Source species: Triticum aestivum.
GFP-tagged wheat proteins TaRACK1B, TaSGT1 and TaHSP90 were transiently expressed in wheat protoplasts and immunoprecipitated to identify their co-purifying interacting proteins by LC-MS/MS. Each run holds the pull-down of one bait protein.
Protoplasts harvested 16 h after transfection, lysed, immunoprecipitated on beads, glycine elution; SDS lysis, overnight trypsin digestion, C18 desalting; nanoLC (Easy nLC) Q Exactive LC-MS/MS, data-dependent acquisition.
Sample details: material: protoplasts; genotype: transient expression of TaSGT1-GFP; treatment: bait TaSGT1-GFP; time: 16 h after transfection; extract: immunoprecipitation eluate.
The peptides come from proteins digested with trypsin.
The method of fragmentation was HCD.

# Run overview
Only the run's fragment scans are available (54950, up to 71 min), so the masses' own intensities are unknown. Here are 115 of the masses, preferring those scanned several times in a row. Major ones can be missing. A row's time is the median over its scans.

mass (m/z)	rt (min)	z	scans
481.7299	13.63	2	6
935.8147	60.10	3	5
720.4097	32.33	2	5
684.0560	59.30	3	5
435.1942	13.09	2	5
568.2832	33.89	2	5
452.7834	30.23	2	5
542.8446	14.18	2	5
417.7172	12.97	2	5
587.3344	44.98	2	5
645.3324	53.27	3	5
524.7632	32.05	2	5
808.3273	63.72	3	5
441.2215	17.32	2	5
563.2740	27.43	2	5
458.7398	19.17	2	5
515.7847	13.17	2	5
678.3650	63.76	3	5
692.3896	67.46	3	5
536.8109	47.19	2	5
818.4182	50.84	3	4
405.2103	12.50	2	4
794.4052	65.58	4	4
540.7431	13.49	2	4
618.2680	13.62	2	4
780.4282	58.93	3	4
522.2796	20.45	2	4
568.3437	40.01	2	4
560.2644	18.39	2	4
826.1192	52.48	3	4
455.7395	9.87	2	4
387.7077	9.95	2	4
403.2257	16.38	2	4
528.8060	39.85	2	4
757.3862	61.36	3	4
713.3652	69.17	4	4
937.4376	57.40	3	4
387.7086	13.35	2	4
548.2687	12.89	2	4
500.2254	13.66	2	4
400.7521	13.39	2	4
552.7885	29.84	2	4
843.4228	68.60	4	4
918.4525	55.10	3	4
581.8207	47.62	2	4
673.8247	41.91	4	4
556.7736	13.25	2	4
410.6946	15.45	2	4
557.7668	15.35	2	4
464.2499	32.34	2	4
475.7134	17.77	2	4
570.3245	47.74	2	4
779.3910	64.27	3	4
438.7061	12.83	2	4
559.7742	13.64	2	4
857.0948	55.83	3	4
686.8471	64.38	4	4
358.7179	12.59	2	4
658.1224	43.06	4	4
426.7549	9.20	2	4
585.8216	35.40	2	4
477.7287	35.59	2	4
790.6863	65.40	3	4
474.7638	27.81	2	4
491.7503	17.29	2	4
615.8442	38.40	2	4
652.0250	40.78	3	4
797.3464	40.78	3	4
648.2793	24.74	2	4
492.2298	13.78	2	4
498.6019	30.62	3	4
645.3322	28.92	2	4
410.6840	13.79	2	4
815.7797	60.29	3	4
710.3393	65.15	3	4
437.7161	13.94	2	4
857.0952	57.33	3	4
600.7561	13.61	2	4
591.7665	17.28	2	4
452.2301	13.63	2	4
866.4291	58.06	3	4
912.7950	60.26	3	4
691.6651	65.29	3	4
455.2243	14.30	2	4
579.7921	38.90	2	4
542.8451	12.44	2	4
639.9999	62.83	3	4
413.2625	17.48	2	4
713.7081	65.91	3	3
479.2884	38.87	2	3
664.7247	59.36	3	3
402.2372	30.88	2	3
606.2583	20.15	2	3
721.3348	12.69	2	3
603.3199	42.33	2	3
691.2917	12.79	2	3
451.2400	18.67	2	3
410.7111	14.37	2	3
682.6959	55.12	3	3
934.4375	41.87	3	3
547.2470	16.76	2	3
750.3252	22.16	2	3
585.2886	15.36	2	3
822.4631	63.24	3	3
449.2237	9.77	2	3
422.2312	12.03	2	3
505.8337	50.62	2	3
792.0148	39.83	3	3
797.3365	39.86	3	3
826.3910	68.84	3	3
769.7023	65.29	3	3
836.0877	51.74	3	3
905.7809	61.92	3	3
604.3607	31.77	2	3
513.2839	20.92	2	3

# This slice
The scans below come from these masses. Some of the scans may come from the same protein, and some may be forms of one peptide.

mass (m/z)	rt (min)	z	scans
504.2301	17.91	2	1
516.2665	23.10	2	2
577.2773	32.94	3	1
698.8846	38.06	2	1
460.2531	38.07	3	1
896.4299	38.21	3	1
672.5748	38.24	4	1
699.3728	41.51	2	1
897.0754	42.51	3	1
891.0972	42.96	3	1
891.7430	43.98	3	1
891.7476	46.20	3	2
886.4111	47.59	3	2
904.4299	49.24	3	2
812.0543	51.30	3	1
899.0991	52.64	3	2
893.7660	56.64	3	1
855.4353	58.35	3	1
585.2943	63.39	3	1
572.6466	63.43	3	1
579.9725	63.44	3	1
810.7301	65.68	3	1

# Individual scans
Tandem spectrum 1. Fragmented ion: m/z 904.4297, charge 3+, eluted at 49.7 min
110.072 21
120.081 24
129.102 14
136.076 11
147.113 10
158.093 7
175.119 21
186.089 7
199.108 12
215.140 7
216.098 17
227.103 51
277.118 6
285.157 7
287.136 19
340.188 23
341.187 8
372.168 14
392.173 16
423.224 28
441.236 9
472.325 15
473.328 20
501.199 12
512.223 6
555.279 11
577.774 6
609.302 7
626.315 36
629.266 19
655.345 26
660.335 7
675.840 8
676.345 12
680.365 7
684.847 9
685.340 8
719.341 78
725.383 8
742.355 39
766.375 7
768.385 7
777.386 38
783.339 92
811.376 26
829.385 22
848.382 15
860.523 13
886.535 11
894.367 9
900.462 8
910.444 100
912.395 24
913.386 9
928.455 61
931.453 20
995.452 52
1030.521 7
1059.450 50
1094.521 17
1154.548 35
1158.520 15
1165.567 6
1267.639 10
Peak annotations: 147.113 = y1, 512.223 = y4, 783.339 = y7, 392.173 = y7^2, 1059.450 = y9, 1158.520 = y10, 372.168 = b3, 629.266 = b5, 742.355 = b6, 829.385 = b7, 928.455 = b8, 1154.548 = b10, 577.774 = b10^2, 1267.639 = b11, 684.847 = b12^2, 777.386 = b14^2, 900.462 = b16^2, 129.102 = y1-18, 719.341 = y7-64, 848.382 = y8-64, 894.367 = y8-18, 995.452 = y9-64, 1094.521 = y10-64, 811.376 = b7-18, 910.444 = b8-18, 675.840 = b12-18^2, 768.385 = b14-18^2, 158.093 = internal-NA-28, 186.089 = internal-NA, 199.108 = internal-PE-28, 215.140 = internal-IT, 216.098 = internal-TN, 227.103 = internal-PE, 277.118 = internal-FE, 285.157 = internal-NAV, 287.136 = internal-TNA, 340.188 = internal-PEI, 441.236 = internal-PEIT, 555.279 = internal-PEITN, 626.315 = internal-PEITNA, 110.072 = immonium H, 120.081 = immonium F, 136.076 = immonium Y, 676.345 = b12-18^2 13C
Potential peptides:
#1 AYHEQLSVPEITNAVFEPSSM[+15.9949]M[+15.9949]AK (high)

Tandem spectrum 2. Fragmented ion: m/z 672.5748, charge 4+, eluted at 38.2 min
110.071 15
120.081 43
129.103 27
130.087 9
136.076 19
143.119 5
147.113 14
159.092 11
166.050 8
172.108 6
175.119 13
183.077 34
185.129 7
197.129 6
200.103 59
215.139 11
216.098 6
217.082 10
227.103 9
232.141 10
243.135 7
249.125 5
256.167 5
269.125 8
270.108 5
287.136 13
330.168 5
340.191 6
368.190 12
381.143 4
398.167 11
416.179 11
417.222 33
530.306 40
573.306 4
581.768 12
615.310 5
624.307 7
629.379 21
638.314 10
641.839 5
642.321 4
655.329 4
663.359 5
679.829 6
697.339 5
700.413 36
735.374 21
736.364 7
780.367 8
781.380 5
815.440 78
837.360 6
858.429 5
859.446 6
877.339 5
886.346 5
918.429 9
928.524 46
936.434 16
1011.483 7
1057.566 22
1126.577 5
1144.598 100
Peak annotations: 147.113 = y1, 638.314 = y6, 735.374 = y7, 368.190 = y7^2, 1011.483 = y9, 837.360 = b7, 936.434 = b8, 581.768 = b10^2, 129.103 = y1-18, 130.087 = y1-17, 918.429 = b8-18, 679.829 = b12-18^2, 780.367 = b14-18^2, 110.071 = immonium H, 120.081 = immonium F
Potential peptides:
#1 AFHEQHSVPEITNSVFEPSSVM[+15.9949]AK (fairly high)
Probable second peptide in the scan: AQSEIDAVLGQGR, charge 2, m/z 672.35; its peaks: 175.119 = y1, 200.103 = b2, 232.141 = y2, 287.136 = b3, 416.179 = b4, 417.222 = y4, 530.306 = y5, 629.379 = y6, 700.413 = y7, 815.440 = y8, 928.524 = y9, 1057.566 = y10, 1144.598 = y11

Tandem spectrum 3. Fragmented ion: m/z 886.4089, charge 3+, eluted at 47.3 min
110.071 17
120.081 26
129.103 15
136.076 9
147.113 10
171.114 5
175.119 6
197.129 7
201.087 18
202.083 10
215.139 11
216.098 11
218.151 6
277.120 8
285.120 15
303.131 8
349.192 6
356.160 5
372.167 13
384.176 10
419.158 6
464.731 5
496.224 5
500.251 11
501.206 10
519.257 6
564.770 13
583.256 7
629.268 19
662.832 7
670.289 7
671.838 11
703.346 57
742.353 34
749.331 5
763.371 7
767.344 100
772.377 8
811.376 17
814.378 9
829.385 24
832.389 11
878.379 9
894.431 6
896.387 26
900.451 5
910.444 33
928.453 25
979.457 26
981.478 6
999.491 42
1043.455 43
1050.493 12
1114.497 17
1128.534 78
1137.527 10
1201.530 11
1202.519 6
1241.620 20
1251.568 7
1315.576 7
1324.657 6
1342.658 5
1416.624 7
Peak annotations: 147.113 = y1, 218.151 = y2, 349.192 = y3, 496.224 = y4, 583.256 = y5, 670.289 = y6, 767.344 = y7, 384.176 = y7^2, 896.387 = y8, 1043.455 = y9, 1114.497 = y10, 1201.530 = y11, 1315.576 = y12, 1416.624 = y13, 372.167 = b3, 501.206 = b4, 629.268 = b5, 742.353 = b6, 829.385 = b7, 928.453 = b8, 464.731 = b8^2, 999.491 = b9, 500.251 = b9^2, 1128.534 = b10, 564.770 = b10^2, 1241.620 = b11, 1342.658 = b12, 671.838 = b12^2, 772.377 = b14^2, 129.103 = y1-18, 519.257 = y5-64, 703.346 = y7-64, 749.331 = y7-18, 832.389 = y8-64, 878.379 = y8-18, 979.457 = y9-64, 1050.493 = y10-64, 1137.527 = y11-64, 1251.568 = y12-64, 811.376 = b7-18, 910.444 = b8-18, 981.478 = b9-18, 1324.657 = b12-18, 662.832 = b12-18^2, 763.371 = b14-18^2, 171.114 = internal-VA, 197.129 = internal-IT-18, 201.087 = internal-AE, 202.083 = internal-NS, 215.139 = internal-IT, 216.098 = internal-TN, 277.120 = internal-FE, 285.120 = internal-TNS-18, 303.131 = internal-TNS, 419.158 = internal-PSSM[+15.9949], 110.071 = immonium H, 120.081 = immonium F, 136.076 = immonium Y
Potential peptides:
#1 AYHEQLSVAEITNSAFEPSSM[+15.9949]MAK (fairly high)
#2 AYHEQLSVAEITNSAFEPSSMM[+15.9949]AK (very low)
Positional isomers that this scan does not fully resolve.

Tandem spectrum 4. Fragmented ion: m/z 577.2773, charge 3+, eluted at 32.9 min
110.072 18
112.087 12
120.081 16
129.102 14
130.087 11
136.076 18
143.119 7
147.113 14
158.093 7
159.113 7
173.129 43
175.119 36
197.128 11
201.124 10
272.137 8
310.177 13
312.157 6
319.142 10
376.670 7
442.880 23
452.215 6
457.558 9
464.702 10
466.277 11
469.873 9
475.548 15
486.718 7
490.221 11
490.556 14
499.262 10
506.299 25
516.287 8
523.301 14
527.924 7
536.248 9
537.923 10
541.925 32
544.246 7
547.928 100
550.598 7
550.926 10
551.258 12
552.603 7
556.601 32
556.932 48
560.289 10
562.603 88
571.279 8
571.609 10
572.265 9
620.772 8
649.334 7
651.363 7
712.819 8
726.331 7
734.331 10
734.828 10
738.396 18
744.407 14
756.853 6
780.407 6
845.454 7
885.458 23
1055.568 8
Peak annotations: 175.119 = y1, 516.287 = y4, 780.407 = y6, 201.124 = b2, 376.670 = b6^2, 158.093 = y1-17, 272.137 = y2-17, 499.262 = y4-17, 756.853 = y12-17^2, 712.819 = b12-17^2, 173.129 = a2, 571.279 = p-18^3, 571.609 = p-17^3, 112.087 = immonium R-17, 136.076 = immonium Y
Potential peptides:
#1 SLDIERPTYTNLNR + a calcium ion in place of two protons (+37.947 Da) (site open) (low)

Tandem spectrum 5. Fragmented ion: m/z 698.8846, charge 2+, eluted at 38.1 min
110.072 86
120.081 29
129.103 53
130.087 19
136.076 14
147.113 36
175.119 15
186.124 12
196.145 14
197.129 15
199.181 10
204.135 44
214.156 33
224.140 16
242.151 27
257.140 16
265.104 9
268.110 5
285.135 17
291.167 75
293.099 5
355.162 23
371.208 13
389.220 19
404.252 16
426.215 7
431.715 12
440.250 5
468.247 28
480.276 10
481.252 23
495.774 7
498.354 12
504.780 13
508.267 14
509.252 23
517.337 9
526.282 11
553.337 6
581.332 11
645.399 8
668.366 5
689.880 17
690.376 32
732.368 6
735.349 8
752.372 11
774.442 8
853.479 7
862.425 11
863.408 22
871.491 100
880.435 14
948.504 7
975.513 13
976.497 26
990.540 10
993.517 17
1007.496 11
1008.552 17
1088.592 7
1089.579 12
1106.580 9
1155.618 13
Peak annotations: 147.113 = y1, 204.135 = y2, 291.167 = y3, 404.252 = y4, 517.337 = y5, 645.399 = y6, 774.442 = y7, 871.491 = y8, 1008.552 = y9, 504.780 = y9^2, 1155.618 = y10, 242.151 = b2, 389.220 = b3, 526.282 = b4, 752.372 = b6, 880.435 = b7, 993.517 = b8, 129.103 = y1-18, 130.087 = y1-17, 186.124 = y2-18, 853.479 = y8-18, 990.540 = y9-18, 495.774 = y9-18^2, 224.140 = b2-18, 371.208 = b3-18, 508.267 = b4-18, 509.252 = b4-17, 735.349 = b6-17, 862.425 = b7-18, 863.408 = b7-17, 431.715 = b7-18^2, 975.513 = b8-18, 976.497 = b8-17, 1088.592 = b9-18, 1089.579 = b9-17, 214.156 = a2, 689.880 = p-18^2, 690.376 = p-17^2, 257.140 = internal-FH-28, 285.135 = internal-FH, 355.162 = internal-PEQ, 468.247 = internal-PEQL, 581.332 = internal-PEQLI, 668.366 = internal-PEQLIS, 110.072 = immonium H, 120.081 = immonium F
Potential peptides:
#1 QLFHPEQLISGK (high)

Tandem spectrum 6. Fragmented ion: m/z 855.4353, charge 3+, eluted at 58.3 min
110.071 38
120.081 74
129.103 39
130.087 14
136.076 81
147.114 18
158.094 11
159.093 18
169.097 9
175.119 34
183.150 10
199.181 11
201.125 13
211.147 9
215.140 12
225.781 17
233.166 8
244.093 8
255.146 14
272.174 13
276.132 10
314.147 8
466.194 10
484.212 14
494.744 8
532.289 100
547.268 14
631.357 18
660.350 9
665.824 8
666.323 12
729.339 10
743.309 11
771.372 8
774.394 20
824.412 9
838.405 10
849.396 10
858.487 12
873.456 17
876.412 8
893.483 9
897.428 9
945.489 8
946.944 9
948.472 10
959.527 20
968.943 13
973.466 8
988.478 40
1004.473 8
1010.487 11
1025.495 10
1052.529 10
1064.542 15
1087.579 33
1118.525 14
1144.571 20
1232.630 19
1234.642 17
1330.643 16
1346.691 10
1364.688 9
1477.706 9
Peak annotations: 175.119 = y1, 272.174 = y2, 532.289 = y4, 631.357 = y5, 858.487 = y7, 959.527 = y8, 1087.579 = y9, 1234.642 = y10, 547.268 = b5, 660.350 = b6, 774.394 = b7, 873.456 = b8, 988.478 = b9, 494.744 = b9^2, 1330.643 = b12, 665.824 = b12^2, 1477.706 = b13, 158.094 = y1-17, 255.146 = y2-17, 1346.691 = y11-17, 1064.542 = y19-18^2, 244.093 = internal-NE, 276.132 = internal-FQ, 120.081 = immonium F, 136.076 = immonium Y, 666.323 = b12^2 13C
Potential peptides:
#1 RFDGALNVDVNEFQTNLVPYPR (high)

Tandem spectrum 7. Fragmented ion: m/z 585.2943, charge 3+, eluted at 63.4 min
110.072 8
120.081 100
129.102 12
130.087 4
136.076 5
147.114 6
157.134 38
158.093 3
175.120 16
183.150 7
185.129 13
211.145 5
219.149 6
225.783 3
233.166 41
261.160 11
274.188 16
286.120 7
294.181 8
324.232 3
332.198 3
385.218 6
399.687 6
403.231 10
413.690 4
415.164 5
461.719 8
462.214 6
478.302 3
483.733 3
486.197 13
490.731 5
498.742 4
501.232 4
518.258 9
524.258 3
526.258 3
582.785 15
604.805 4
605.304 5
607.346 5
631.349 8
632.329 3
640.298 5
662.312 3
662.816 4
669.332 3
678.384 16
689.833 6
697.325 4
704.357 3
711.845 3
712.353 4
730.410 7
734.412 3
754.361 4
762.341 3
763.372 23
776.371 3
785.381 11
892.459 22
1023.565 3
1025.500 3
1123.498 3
Peak annotations: 175.120 = y1, 274.188 = y2, 403.231 = y3, 518.258 = y4, 631.349 = y5, 730.410 = y6, 662.312 = y11^2, 711.845 = y12^2, 785.381 = y13^2, 185.129 = b2, 332.198 = b3, 697.325 = b6, 158.093 = y1-17, 385.218 = y3-18, 501.232 = y4-17, 776.371 = y13-18^2, 157.134 = a2, 669.332 = a6, 233.166 = internal-IF-28, 261.160 = internal-IF, 120.081 = immonium F, 662.816 = y11^2 13C, 712.353 = y12^2 13C
Potential peptides:
#1 AIFVDLEPTVIDEVR with a calcium ion in place of two protons (+37.947 Da); the site is not settled (low)
#2 ALFVDLEPTVIDEVR, carrying a calcium ion in place of two protons (+37.947 Da) at an undetermined site (very low)
These differ only by I and L, which have the same mass.

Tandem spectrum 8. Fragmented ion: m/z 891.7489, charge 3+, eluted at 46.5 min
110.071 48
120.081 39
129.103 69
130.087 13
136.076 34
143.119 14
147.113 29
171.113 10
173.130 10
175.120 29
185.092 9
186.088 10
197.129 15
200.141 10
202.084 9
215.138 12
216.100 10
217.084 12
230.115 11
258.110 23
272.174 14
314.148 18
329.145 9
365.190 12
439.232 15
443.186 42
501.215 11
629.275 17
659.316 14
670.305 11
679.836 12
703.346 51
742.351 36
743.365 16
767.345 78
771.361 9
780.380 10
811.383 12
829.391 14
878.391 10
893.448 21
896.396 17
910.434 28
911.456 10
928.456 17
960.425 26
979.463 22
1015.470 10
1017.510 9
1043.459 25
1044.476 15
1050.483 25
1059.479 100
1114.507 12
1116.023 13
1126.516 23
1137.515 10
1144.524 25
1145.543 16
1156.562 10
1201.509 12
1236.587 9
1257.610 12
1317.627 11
Peak annotations: 147.113 = y1, 365.190 = y3, 767.345 = y7, 896.396 = y8, 1043.459 = y9, 1114.507 = y10, 1201.509 = y11, 501.215 = b4, 629.275 = b5, 742.351 = b6, 829.391 = b7, 928.456 = b8, 1015.470 = b9, 1144.524 = b10, 1257.610 = b11, 679.836 = b12^2, 780.380 = b14^2, 129.103 = y1-18, 130.087 = y1-17, 200.141 = y2-18, 703.346 = y7-64, 878.391 = y8-18, 979.463 = y9-64, 811.383 = b7-18, 910.434 = b8-18, 1126.516 = b10-18, 771.361 = b14-18^2, 185.092 = internal-PS, 197.129 = internal-IT-18, 202.084 = internal-NS, 215.138 = internal-IT, 216.100 = internal-TN, 217.084 = internal-SE, 230.115 = internal-EQ-28, 258.110 = internal-EQ, 110.071 = immonium H, 120.081 = immonium F, 136.076 = immonium Y
Potential peptides:
#1 AYHEQLSVSEITNSAFEPSSMM[+15.9949]AK (medium)
#2 AYHEQLSVSEITNSAFEPSSM[+15.9949]MAK (very low)
Positional isomers that this scan does not fully resolve.

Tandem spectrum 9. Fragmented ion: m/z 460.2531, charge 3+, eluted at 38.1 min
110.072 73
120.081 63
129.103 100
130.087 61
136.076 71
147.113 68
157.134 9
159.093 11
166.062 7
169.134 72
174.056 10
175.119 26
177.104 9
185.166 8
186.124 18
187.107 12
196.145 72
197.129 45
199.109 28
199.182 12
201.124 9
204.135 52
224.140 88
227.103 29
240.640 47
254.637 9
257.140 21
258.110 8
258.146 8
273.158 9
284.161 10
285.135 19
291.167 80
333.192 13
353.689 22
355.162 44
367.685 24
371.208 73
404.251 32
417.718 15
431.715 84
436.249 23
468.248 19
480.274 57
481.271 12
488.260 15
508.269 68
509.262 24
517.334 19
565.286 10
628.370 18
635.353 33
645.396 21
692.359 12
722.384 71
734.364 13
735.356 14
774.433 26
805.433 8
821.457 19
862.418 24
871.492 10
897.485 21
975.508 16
Peak annotations: -
Potential peptides: no confident match

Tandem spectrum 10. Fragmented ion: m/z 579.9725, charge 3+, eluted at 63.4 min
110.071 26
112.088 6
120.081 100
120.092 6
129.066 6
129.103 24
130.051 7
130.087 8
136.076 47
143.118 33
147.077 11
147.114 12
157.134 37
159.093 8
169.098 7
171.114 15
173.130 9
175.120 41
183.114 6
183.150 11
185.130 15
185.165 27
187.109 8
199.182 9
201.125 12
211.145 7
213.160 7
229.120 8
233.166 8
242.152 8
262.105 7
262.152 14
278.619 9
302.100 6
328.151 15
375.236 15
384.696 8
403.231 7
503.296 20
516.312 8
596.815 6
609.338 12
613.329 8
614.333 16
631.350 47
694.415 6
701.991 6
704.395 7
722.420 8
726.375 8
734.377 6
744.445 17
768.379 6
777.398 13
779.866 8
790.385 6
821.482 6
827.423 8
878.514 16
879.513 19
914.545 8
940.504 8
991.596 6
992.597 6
Peak annotations: 175.120 = y1, 403.231 = y3, 631.350 = y5, 596.815 = y10^2, 777.398 = y13^2, 185.130 = b2, 613.329 = y5-18, 157.134 = a2, 112.088 = immonium R-17, 120.081 = immonium F
Potential peptides:
#1 AIFVDLEPTVIDEVR with a sodium ion in place of a proton (+21.982 Da) (unlocalised) (very low)
#2 ALFVDLEPTVIDEVR with a sodium ion in place of a proton (+21.982 Da); the site is not settled (very low)
These differ only by I and L, which have the same mass.

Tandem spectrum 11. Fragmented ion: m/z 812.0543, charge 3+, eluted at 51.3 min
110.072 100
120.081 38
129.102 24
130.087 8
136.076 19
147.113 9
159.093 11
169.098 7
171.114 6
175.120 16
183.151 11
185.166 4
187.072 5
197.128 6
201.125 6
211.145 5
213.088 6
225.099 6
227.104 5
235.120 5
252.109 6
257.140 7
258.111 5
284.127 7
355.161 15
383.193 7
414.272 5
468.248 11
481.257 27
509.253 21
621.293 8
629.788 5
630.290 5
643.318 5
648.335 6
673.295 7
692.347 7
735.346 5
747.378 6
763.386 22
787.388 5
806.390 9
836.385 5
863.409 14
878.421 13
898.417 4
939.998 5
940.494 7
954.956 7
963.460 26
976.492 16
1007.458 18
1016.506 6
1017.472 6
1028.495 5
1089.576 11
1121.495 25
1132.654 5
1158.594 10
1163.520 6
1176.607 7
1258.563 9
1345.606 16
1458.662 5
Peak annotations: 175.120 = y1, 692.347 = y6, 763.386 = y7, 878.421 = y8, 1007.458 = y9, 1121.495 = y10, 1258.563 = y11, 629.788 = y11^2, 1345.606 = y12, 673.295 = y12^2, 1458.662 = y13, 963.460 = y17^2, 509.253 = b4, 735.346 = b6, 863.409 = b7, 976.492 = b8, 1089.576 = b9, 1176.607 = b10, 836.385 = b14^2, 954.956 = y17-17^2, 355.161 = b3-17, 1158.594 = b10-18, 648.335 = b11-18^2, 898.417 = b16-18^2, 197.128 = a2, 481.257 = a4, 806.390 = p-17^3, 187.072 = internal-DA, 201.125 = internal-IS, 225.099 = internal-SH, 227.104 = internal-PE, 235.120 = internal-HP, 252.109 = internal-HN, 258.111 = internal-EQ, 468.248 = internal-PEQL, 110.072 = immonium H, 120.081 = immonium F, 630.290 = y11^2 13C
Potential peptides:
#1 [-17.0265]-QLFHPEQLISHNEDAANNFAR (high)

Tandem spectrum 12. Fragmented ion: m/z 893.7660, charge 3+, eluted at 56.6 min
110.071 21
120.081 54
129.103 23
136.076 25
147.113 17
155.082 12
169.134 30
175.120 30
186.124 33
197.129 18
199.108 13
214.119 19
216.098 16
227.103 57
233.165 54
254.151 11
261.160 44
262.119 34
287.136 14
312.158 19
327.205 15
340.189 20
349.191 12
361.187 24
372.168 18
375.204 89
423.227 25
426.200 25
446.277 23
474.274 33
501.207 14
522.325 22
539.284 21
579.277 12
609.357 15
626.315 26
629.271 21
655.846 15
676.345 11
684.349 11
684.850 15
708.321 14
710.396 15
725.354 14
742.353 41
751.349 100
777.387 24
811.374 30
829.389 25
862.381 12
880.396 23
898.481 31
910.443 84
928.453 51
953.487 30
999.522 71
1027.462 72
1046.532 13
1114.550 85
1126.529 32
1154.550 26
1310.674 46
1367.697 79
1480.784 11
Compared with scan 1, the neutral mass is about 31.99 Da lighter. The peaks in common include scan 1's b5, b6, b7, b8, b10, b12^2, b14^2 and y1. Moved by the same mass: that scan's y7 to 751.349, y9 to 1027.462, y10 to 1126.529.
Peak annotations: 147.113 = y1, 349.191 = y3, 751.349 = y7, 880.396 = y8, 1027.462 = y9, 1126.529 = y10, 372.168 = b3, 501.207 = b4, 629.271 = b5, 742.353 = b6, 829.389 = b7, 928.453 = b8, 1154.550 = b10, 684.850 = b12^2, 777.387 = b14^2, 129.103 = y1-18, 862.381 = y8-18, 811.374 = b7-18, 910.443 = b8-18, 287.136 = internal-TNA, 340.189 = internal-PEI, 626.315 = internal-PEITNA, 110.071 = immonium H, 120.081 = immonium F, 136.076 = immonium Y
Potential peptides:
#1 AYHEQLSVPEITNAVFEPSSMMAK (high)

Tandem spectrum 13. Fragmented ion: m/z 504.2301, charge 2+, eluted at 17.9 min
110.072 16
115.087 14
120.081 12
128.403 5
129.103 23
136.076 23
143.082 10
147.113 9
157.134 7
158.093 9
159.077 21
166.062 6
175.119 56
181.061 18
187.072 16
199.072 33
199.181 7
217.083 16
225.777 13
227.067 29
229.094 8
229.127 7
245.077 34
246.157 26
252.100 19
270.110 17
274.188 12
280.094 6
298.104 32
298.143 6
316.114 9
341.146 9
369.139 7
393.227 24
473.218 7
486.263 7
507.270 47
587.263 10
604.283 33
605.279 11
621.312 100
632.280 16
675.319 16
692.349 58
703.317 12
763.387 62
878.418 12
Relative to scan 11, the neutral mass is about 1426.70 Da lighter. Recurring here: that scan's y1, y6, y7 and y8.
Peak annotations: 175.119 = y1, 246.157 = y2, 393.227 = y3, 507.270 = y4, 621.312 = y5, 692.349 = y6, 763.387 = y7, 878.418 = y8, 245.077 = b2, 316.114 = b3, 158.093 = y1-17, 229.127 = y2-17, 604.283 = y5-17, 675.319 = y6-17, 227.067 = b2-18, 298.104 = b3-18, 369.139 = b4-18, 217.083 = a2, 115.087 = internal-AA-28, 143.082 = internal-AA, 159.077 = internal-DA-28, 187.072 = internal-DA, 229.094 = internal-NN, 120.081 = immonium F
Potential peptides:
#1 EDAANNFAR (high)

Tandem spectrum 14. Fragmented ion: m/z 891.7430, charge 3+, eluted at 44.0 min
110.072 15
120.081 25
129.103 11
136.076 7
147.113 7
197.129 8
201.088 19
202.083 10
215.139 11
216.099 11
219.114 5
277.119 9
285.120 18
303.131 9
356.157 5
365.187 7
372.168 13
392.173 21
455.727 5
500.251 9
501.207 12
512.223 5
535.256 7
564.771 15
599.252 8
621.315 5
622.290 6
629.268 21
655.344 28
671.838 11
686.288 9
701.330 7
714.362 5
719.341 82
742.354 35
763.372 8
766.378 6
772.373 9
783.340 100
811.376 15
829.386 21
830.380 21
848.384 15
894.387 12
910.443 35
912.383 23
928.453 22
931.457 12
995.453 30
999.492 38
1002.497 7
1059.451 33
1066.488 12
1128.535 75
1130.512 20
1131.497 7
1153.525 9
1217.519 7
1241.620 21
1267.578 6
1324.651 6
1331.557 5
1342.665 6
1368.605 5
Compared with scan 3, this peptide measures about 16.00 Da heavier. Shared peaks include that scan's b9^2, b10, b10^2, b11, b12, b12^2, b14^2 and y1. Shifted by that mass: scan 3's y3 to 365.187, y4 to 512.223, y5 to 599.252, y6 to 686.288, y7 to 783.340.
Peak annotations: 147.113 = y1, 365.187 = y3, 512.223 = y4, 599.252 = y5, 686.288 = y6, 783.340 = y7, 392.173 = y7^2, 912.383 = y8, 1059.451 = y9, 1217.519 = y11, 1331.557 = y12, 372.168 = b3, 501.207 = b4, 629.268 = b5, 742.354 = b6, 829.386 = b7, 928.453 = b8, 999.492 = b9, 500.251 = b9^2, 1128.535 = b10, 564.771 = b10^2, 1241.620 = b11, 621.315 = b11^2, 1342.665 = b12, 671.838 = b12^2, 772.373 = b14^2, 129.103 = y1-18, 535.256 = y5-64, 622.290 = y6-64, 719.341 = y7-64, 848.384 = y8-64, 995.453 = y9-64, 1066.488 = y10-64, 1153.525 = y11-64, 1368.605 = y13-64, 811.376 = b7-18, 910.443 = b8-18, 455.727 = b8-18^2, 1324.651 = b12-18, 763.372 = b14-18^2, 714.362 = a6, 197.129 = internal-IT-18, 201.088 = internal-AE, 202.083 = internal-NS, 215.139 = internal-IT, 216.099 = internal-TN, 219.114 = internal-AF, 277.119 = internal-FE, 285.120 = internal-TNS-18, 303.131 = internal-TNS, 110.072 = immonium H, 120.081 = immonium F, 136.076 = immonium Y
Potential peptides:
#1 AYHEQLSVAEITNSAFEPSSM[+15.9949]M[+15.9949]AK (high)

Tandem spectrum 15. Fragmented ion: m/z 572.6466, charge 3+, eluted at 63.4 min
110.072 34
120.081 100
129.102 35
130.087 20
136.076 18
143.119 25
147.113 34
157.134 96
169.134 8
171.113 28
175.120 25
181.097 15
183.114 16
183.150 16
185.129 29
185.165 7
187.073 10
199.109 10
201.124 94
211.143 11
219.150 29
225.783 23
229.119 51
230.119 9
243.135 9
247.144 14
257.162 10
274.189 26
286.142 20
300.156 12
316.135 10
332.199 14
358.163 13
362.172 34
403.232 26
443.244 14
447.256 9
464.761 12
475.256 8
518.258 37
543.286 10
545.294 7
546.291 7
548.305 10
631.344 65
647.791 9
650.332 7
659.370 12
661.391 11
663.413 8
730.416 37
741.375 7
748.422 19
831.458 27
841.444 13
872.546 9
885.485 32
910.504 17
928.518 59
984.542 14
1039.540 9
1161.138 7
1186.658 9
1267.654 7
Peak annotations: 175.120 = y1, 274.189 = y2, 403.232 = y3, 518.258 = y4, 631.344 = y5, 730.416 = y6, 831.458 = y7, 928.518 = y8, 464.761 = y8^2, 185.129 = b2, 332.199 = b3, 546.291 = b5, 659.370 = b6, 885.485 = b8, 257.162 = y2-17, 910.504 = y8-18, 1039.540 = y9-18, 1267.654 = y11-18, 157.134 = a2, 171.113 = internal-PT-28, 181.097 = internal-PT-18, 183.114 = internal-TV-18, 199.109 = internal-PT, 201.124 = internal-TV, 219.150 = internal-FV-28, 229.119 = internal-DL, 243.135 = internal-LE, 247.144 = internal-FV, 358.163 = internal-DLE, 362.172 = internal-FVD, 475.256 = internal-IFVD, 120.081 = immonium F
Potential peptides:
#1 AIFVDLEPTVIDEVR (low)
#2 ALFVDLEPTVIDEVR (low)
These differ only by I and L, which have the same mass.

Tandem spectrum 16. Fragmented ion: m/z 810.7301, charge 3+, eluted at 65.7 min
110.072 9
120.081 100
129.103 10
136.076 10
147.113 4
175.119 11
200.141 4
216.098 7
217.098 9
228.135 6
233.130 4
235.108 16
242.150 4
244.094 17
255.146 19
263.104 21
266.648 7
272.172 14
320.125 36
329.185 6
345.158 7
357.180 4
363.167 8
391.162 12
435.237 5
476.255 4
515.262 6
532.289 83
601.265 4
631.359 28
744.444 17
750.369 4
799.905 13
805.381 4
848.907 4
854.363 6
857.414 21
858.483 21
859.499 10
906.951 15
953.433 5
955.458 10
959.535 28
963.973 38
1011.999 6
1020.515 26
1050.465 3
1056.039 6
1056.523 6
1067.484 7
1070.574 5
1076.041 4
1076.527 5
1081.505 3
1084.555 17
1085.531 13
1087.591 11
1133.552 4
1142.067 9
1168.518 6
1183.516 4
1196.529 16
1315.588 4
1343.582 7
Against scan 6, the neutral mass is about 134.12 Da lighter. Shared peaks include scan 6's y1, y2, y4, y5, y7, y8 and y9. Shifted by that mass: scan 6's b9 to 854.363 (b8 here), b12 to 1196.529 (b11 here), b13 to 1343.582 (b12 here).
Peak annotations: 175.119 = y1, 272.172 = y2, 435.237 = y3, 532.289 = y4, 266.648 = y4^2, 631.359 = y5, 744.444 = y6, 858.483 = y7, 959.535 = y8, 1087.591 = y9, 857.414 = y14^2, 906.951 = y15^2, 963.973 = y16^2, 1020.515 = y17^2, 1056.039 = y18^2, 1084.555 = y19^2, 1142.067 = y20^2, 263.104 = b2, 320.125 = b3, 391.162 = b4, 854.363 = b8, 953.433 = b9, 1067.484 = b10, 1196.529 = b11, 1343.582 = b12, 255.146 = y2-17, 515.262 = y4-17, 1070.574 = y9-17, 848.907 = y14-17^2, 955.458 = y16-17^2, 1011.999 = y17-17^2, 1076.041 = y19-17^2, 1133.552 = y20-17^2, 601.265 = b6-17, 235.108 = a2, 363.167 = a4, 1315.588 = a12, 200.141 = internal-LN-28, 216.098 = internal-TN, 228.135 = internal-LN, 242.150 = internal-GAL, 244.094 = internal-NE, 329.185 = internal-TNL, 357.180 = internal-DGAL, 120.081 = immonium F, 136.076 = immonium Y
Potential peptides:
#1 FDGALNVDVNEFQTNLVPYPR + a sodium ion in place of a proton (+21.982 Da) (site open) (fairly high)

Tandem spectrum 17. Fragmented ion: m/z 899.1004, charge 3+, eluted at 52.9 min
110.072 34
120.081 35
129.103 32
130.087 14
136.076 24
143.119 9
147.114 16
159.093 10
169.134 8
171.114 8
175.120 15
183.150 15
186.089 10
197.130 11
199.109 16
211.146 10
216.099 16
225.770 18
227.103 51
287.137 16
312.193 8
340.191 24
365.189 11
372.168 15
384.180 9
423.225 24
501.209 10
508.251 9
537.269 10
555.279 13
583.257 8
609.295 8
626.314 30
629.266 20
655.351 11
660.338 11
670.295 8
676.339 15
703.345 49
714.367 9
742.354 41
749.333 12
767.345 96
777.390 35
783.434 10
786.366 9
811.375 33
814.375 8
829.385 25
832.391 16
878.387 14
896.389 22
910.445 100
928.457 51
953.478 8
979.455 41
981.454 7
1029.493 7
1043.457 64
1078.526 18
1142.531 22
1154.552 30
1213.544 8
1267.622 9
Relative to scan 1, the neutral mass is about 15.99 Da lighter. The peaks in common include scan 1's b5, b6, b7, b8, b10, b11, b14^2 and y1. Shifted by that mass, divided by the ion's charge: that scan's y7 to 767.345, y7^2 to 384.180, y9 to 1043.457, y10 to 1142.531.
Peak annotations: 147.114 = y1, 365.189 = y3, 583.257 = y5, 670.295 = y6, 767.345 = y7, 384.180 = y7^2, 896.389 = y8, 1043.457 = y9, 1142.531 = y10, 1213.544 = y11, 372.168 = b3, 501.209 = b4, 629.266 = b5, 742.354 = b6, 829.385 = b7, 928.457 = b8, 1154.552 = b10, 1267.622 = b11, 777.390 = b14^2, 129.103 = y1-18, 130.087 = y1-17, 703.345 = y7-64, 749.333 = y7-18, 832.391 = y8-64, 878.387 = y8-18, 979.455 = y9-64, 1078.526 = y10-64, 811.375 = b7-18, 910.445 = b8-18, 676.339 = b12-17^2, 143.119 = internal-AV-28, 169.134 = internal-VP-28, 171.114 = internal-AV, 186.089 = internal-NA, 197.130 = internal-VP, 199.109 = internal-PE-28, 216.099 = internal-TN, 227.103 = internal-PE, 287.137 = internal-TNA, 340.191 = internal-PEI, 508.251 = internal-HEQL, 555.279 = internal-PEITN, 626.314 = internal-PEITNA, 110.072 = immonium H, 120.081 = immonium F, 136.076 = immonium Y
Potential peptides:
#1 AYHEQLSVPEITNAVFEPSSMM[+15.9949]AK (medium)
#2 AYHEQLSVPEITNAVFEPSSM[+15.9949]MAK (very low)
Positional isomers that this scan does not fully resolve.

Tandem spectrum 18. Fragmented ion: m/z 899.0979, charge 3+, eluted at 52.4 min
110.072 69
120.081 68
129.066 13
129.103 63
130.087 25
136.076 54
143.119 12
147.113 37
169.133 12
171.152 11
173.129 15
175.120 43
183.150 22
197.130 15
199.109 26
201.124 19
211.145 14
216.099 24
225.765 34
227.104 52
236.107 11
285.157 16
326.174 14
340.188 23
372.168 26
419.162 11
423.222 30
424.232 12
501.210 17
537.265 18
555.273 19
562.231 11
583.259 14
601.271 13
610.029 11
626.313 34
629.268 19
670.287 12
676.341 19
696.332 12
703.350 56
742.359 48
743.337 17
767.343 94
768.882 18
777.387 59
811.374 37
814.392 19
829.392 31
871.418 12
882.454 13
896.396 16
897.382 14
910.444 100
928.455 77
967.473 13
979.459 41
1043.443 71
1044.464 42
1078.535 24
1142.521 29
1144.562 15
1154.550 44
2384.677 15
Against scan 1, the neutral mass is about 16.00 Da lighter. Shared peaks include scan 1's b3, b5, b6, b7, b8, b10, b14^2 and y1. Moved by the same mass: that scan's y7 to 767.343, y9 to 1043.443, y10 to 1142.521.
Peak annotations: 147.113 = y1, 583.259 = y5, 670.287 = y6, 767.343 = y7, 896.396 = y8, 1043.443 = y9, 1142.521 = y10, 372.168 = b3, 501.210 = b4, 629.268 = b5, 742.359 = b6, 829.392 = b7, 928.455 = b8, 1154.550 = b10, 777.387 = b14^2, 129.103 = y1-18, 130.087 = y1-17, 201.124 = y2-17, 703.350 = y7-64, 979.459 = y9-64, 811.374 = b7-18, 910.444 = b8-18, 676.341 = b12-17^2, 768.882 = b14-17^2, 601.271 = a5, 169.133 = internal-VP-28, 197.130 = internal-VP, 199.109 = internal-PE-28, 216.099 = internal-TN, 227.104 = internal-PE, 285.157 = internal-NAV, 326.174 = internal-VPE, 340.188 = internal-PEI, 419.162 = internal-PSSM[+15.9949], 626.313 = internal-PEITNA, 110.072 = immonium H, 120.081 = immonium F, 136.076 = immonium Y
Potential peptides:
#1 AYHEQLSVPEITNAVFEPSSM[+15.9949]MAK (low)
#2 AYHEQLSVPEITNAVFEPSSMM[+15.9949]AK (low)
Positional isomers that this scan does not fully resolve.

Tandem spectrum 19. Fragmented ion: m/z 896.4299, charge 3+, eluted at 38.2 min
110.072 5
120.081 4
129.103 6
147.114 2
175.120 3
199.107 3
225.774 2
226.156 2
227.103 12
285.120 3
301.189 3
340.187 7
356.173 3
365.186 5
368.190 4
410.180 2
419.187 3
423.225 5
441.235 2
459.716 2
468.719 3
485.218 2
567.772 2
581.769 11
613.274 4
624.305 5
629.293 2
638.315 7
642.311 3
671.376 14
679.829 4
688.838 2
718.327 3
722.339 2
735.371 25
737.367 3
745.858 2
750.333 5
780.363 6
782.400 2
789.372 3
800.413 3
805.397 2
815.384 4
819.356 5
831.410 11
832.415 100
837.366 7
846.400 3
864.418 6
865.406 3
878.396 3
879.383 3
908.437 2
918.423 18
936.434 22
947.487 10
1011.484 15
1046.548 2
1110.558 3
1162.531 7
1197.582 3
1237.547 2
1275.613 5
Same neutral mass as scan 2, in a different charge state and at about the same time. Shared peaks include that scan's b7, b8, b10^2, y1, y6, y7, y7^2 and y9.
Peak annotations: 147.114 = y1, 365.186 = y3, 638.315 = y6, 735.371 = y7, 368.190 = y7^2, 864.418 = y8, 1011.484 = y9, 1110.558 = y10, 1197.582 = y11, 356.173 = b3, 485.218 = b4, 613.274 = b5, 750.333 = b6, 837.366 = b7, 419.187 = b7^2, 936.434 = b8, 468.719 = b8^2, 1162.531 = b10, 581.769 = b10^2, 1275.613 = b11, 688.838 = b12^2, 745.858 = b13^2, 789.372 = b14^2, 129.103 = y1-18, 301.189 = y3-64, 671.376 = y7-64, 800.413 = y8-64, 846.400 = y8-18, 947.487 = y9-64, 1046.548 = y10-64, 819.356 = b7-18, 410.180 = b7-18^2, 918.423 = b8-18, 459.716 = b8-18^2, 679.829 = b12-18^2, 780.363 = b14-18^2, 722.339 = a6, 908.437 = a8, 199.107 = internal-PE-28, 227.103 = internal-PE, 340.187 = internal-PEI, 441.235 = internal-PEIT, 642.311 = internal-PEITNS, 110.072 = immonium H, 120.081 = immonium F
Potential peptides:
#1 AFHEQHSVPEITNSVFEPSSVM[+15.9949]AK (high)

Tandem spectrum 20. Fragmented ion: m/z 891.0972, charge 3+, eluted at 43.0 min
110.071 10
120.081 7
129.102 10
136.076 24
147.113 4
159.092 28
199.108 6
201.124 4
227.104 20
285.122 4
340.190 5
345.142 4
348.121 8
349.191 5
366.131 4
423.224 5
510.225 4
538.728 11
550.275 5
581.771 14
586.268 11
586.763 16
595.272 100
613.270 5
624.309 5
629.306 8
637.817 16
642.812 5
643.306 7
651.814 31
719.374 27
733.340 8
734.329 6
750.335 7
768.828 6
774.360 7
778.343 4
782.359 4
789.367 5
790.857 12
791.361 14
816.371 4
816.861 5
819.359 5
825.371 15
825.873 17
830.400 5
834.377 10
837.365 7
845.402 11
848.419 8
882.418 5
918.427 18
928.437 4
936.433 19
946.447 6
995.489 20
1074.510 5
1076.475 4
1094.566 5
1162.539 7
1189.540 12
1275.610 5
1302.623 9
Compared with scan 19, the neutral mass is about 16.00 Da lighter. Shared peaks include scan 19's b6, b7, b8, b10, b10^2, b11, b14^2 and y1. Shifted by that mass: that scan's y3 to 349.191, y7 to 719.374, y8 to 848.419, y9 to 995.489, y10 to 1094.566.
Peak annotations: 147.113 = y1, 349.191 = y3, 719.374 = y7, 848.419 = y8, 995.489 = y9, 1094.566 = y10, 613.270 = b5, 750.335 = b6, 837.365 = b7, 936.433 = b8, 1162.539 = b10, 581.771 = b10^2, 1275.610 = b11, 789.367 = b14^2, 129.102 = y1-18, 201.124 = y2-17, 830.400 = y8-18, 595.272 = b5-18, 819.359 = b7-18, 918.427 = b8-18, 629.306 = b11-18^2, 199.108 = internal-PE-28, 227.104 = internal-PE, 340.190 = internal-PEI, 110.071 = immonium H, 120.081 = immonium F
Potential peptides:
#1 AFHEQHSVPEITNSVFEPSSVMAK (high)

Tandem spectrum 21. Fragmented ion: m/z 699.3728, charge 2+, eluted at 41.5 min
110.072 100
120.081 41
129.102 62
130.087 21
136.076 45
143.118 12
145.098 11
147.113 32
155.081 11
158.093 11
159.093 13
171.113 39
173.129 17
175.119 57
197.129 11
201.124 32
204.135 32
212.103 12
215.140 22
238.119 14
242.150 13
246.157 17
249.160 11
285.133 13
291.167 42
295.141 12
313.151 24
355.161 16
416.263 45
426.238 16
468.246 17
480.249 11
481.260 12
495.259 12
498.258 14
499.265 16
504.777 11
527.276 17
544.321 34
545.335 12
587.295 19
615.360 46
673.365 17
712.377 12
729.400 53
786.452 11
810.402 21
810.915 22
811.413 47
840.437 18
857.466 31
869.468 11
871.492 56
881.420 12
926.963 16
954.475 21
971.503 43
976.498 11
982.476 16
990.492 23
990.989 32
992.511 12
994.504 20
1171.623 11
Relative to scan 5, this peptide measures about 0.98 Da heavier. Recurring here: that scan's y1, y2, y3, y8 and y9^2. Moved by the same mass: that scan's b7 to 881.420, b8 to 994.504.
Peak annotations: 147.113 = y1, 204.135 = y2, 291.167 = y3, 871.492 = y8, 504.777 = y9^2, 881.420 = b7, 994.504 = b8, 129.102 = y1-18, 130.087 = y1-17, 976.498 = b8-18, 215.140 = a2, 355.161 = internal-PEQ, 468.246 = internal-PEQL, 110.072 = immonium H, 120.081 = immonium F
Potential peptides:
#1 Q[+0.9840]LFHPEQLISGK (fairly high)

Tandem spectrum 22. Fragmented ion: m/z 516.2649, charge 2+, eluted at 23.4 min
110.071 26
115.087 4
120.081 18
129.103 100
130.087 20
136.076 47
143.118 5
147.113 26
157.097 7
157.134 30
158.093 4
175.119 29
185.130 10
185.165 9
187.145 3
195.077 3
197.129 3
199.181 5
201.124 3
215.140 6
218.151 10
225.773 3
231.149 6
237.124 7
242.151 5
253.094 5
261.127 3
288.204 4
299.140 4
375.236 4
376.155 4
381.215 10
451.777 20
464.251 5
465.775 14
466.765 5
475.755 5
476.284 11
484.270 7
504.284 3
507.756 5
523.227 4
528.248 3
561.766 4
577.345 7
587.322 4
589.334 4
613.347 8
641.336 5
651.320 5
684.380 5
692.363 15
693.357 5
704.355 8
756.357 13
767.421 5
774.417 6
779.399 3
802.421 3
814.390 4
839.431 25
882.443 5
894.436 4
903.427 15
Peak annotations: 147.113 = y1, 218.151 = y2, 381.215 = y3, 528.248 = y4, 641.336 = y5, 756.357 = y6, 903.427 = y7, 504.284 = b4, 651.320 = b5, 814.390 = b6, 129.103 = y1-18, 130.087 = y1-17, 201.124 = y2-17, 464.251 = y4-64, 692.363 = y6-64, 839.431 = y7-64, 587.322 = b5-64, 484.270 = p-64^2, 507.756 = p-17^2, 376.155 = internal-DLM[+15.9949], 523.227 = internal-FDLM[+15.9949], 120.081 = immonium F, 136.076 = immonium Y
Potential peptides:
#1 KFDLM[+15.9949]YAK (high)

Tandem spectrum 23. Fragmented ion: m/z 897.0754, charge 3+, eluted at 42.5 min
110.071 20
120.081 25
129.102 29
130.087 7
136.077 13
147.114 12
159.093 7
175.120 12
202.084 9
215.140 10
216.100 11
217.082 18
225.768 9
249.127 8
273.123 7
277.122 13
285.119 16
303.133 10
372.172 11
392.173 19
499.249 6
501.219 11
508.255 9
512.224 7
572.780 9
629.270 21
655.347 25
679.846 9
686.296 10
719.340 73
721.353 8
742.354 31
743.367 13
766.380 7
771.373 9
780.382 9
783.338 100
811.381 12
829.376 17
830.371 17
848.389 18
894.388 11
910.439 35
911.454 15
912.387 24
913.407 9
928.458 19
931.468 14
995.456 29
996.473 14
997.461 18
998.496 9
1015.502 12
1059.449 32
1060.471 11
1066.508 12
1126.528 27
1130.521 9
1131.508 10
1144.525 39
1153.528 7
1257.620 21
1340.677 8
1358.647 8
Peak annotations: 147.114 = y1, 512.224 = y4, 686.296 = y6, 783.338 = y7, 392.173 = y7^2, 912.387 = y8, 1059.449 = y9, 372.172 = b3, 501.219 = b4, 629.270 = b5, 742.354 = b6, 829.376 = b7, 928.458 = b8, 1015.502 = b9, 508.255 = b9^2, 1144.525 = b10, 572.780 = b10^2, 1257.620 = b11, 1358.647 = b12, 679.846 = b12^2, 780.382 = b14^2, 129.102 = y1-18, 130.087 = y1-17, 719.340 = y7-64, 848.389 = y8-64, 894.388 = y8-18, 995.456 = y9-64, 1153.528 = y11-64, 811.381 = b7-18, 910.439 = b8-18, 997.461 = b9-18, 499.249 = b9-18^2, 1126.528 = b10-18, 1340.677 = b12-18, 771.373 = b14-18^2, 202.084 = internal-NS, 215.140 = internal-IT, 216.100 = internal-TN, 217.082 = internal-SE, 249.127 = internal-FE-28, 273.123 = internal-NSA, 277.122 = internal-FE, 285.119 = internal-TNS-18, 303.133 = internal-TNS, 110.071 = immonium H, 120.081 = immonium F, 136.077 = immonium Y
Potential peptides:
#1 AYHEQLSVSEITNSAFEPSSM[+15.9949]M[+15.9949]AK (high)

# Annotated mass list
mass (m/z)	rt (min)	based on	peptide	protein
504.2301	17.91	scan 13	EDAANNFAR	TUBA
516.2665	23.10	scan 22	KFDLM[+15.9949]YAK	TUBA
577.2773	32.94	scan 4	SLDIERPTYTNLNR with a calcium ion in place of two protons (+37.947 Da); the site is not settled (only a guess)	TUBA, if the peptide is right
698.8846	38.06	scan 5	QLFHPEQLISGK	TUBA
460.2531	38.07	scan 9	unlabelled	-
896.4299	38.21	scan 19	AFHEQHSVPEITNSVFEPSSVM[+15.9949]AK	a variant or close relative of TUBA
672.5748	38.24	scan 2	AFHEQHSVPEITNSVFEPSSVM[+15.9949]AK	a variant or close relative of TUBA
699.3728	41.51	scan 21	Q[+0.9840]LFHPEQLISGK	TUBA
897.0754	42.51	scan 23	AYHEQLSVSEITNSAFEPSSM[+15.9949]M[+15.9949]AK	a variant or close relative of TUBA
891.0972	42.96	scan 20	AFHEQHSVPEITNSVFEPSSVMAK	a variant or close relative of TUBA
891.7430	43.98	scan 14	AYHEQLSVAEITNSAFEPSSM[+15.9949]M[+15.9949]AK	TUBA
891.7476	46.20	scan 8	AYHEQLSVSEITNSAFEPSSMM[+15.9949]AK (site uncertain)	a variant or close relative of TUBA
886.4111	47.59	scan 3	AYHEQLSVAEITNSAFEPSSM[+15.9949]MAK (site uncertain)	TUBA
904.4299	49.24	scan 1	AYHEQLSVPEITNAVFEPSSM[+15.9949]M[+15.9949]AK	a variant or close relative of TUBA
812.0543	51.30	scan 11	[-17.0265]-QLFHPEQLISHNEDAANNFAR	a variant or close relative of TUBA
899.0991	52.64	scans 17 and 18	AYHEQLSVPEITNAVFEPSSMM[+15.9949]AK (site uncertain)	a variant or close relative of TUBA
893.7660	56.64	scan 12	AYHEQLSVPEITNAVFEPSSMMAK	a variant or close relative of TUBA
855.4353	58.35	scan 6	RFDGALNVDVNEFQTNLVPYPR	TUBA
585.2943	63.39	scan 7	AIFVDLEPTVIDEVR plus a calcium ion in place of two protons (+37.947 Da), site not determined (I or L uncertain)	a variant or close relative of TUBA
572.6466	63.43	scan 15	AIFVDLEPTVIDEVR (I or L uncertain)	a variant or close relative of TUBA
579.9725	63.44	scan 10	AIFVDLEPTVIDEVR with a sodium ion in place of a proton (+21.982 Da); the site is not settled (only a guess)	a variant or close relative of TUBA, if the peptide is right
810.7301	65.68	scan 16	FDGALNVDVNEFQTNLVPYPR, carrying a sodium ion in place of a proton (+21.982 Da) at an undetermined site	TUBA

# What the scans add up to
- Scans 1, 2, 3, 5, 6, 7, 8, 11, 12, 13, 14, 15, 16, 17, 18, 19, 20, 21, 22 and 23: 11 peptides of Tubulin alpha chain (TUBA, Q9ZRB7) or of its close relatives. Scans 4 and 10 may belong here too.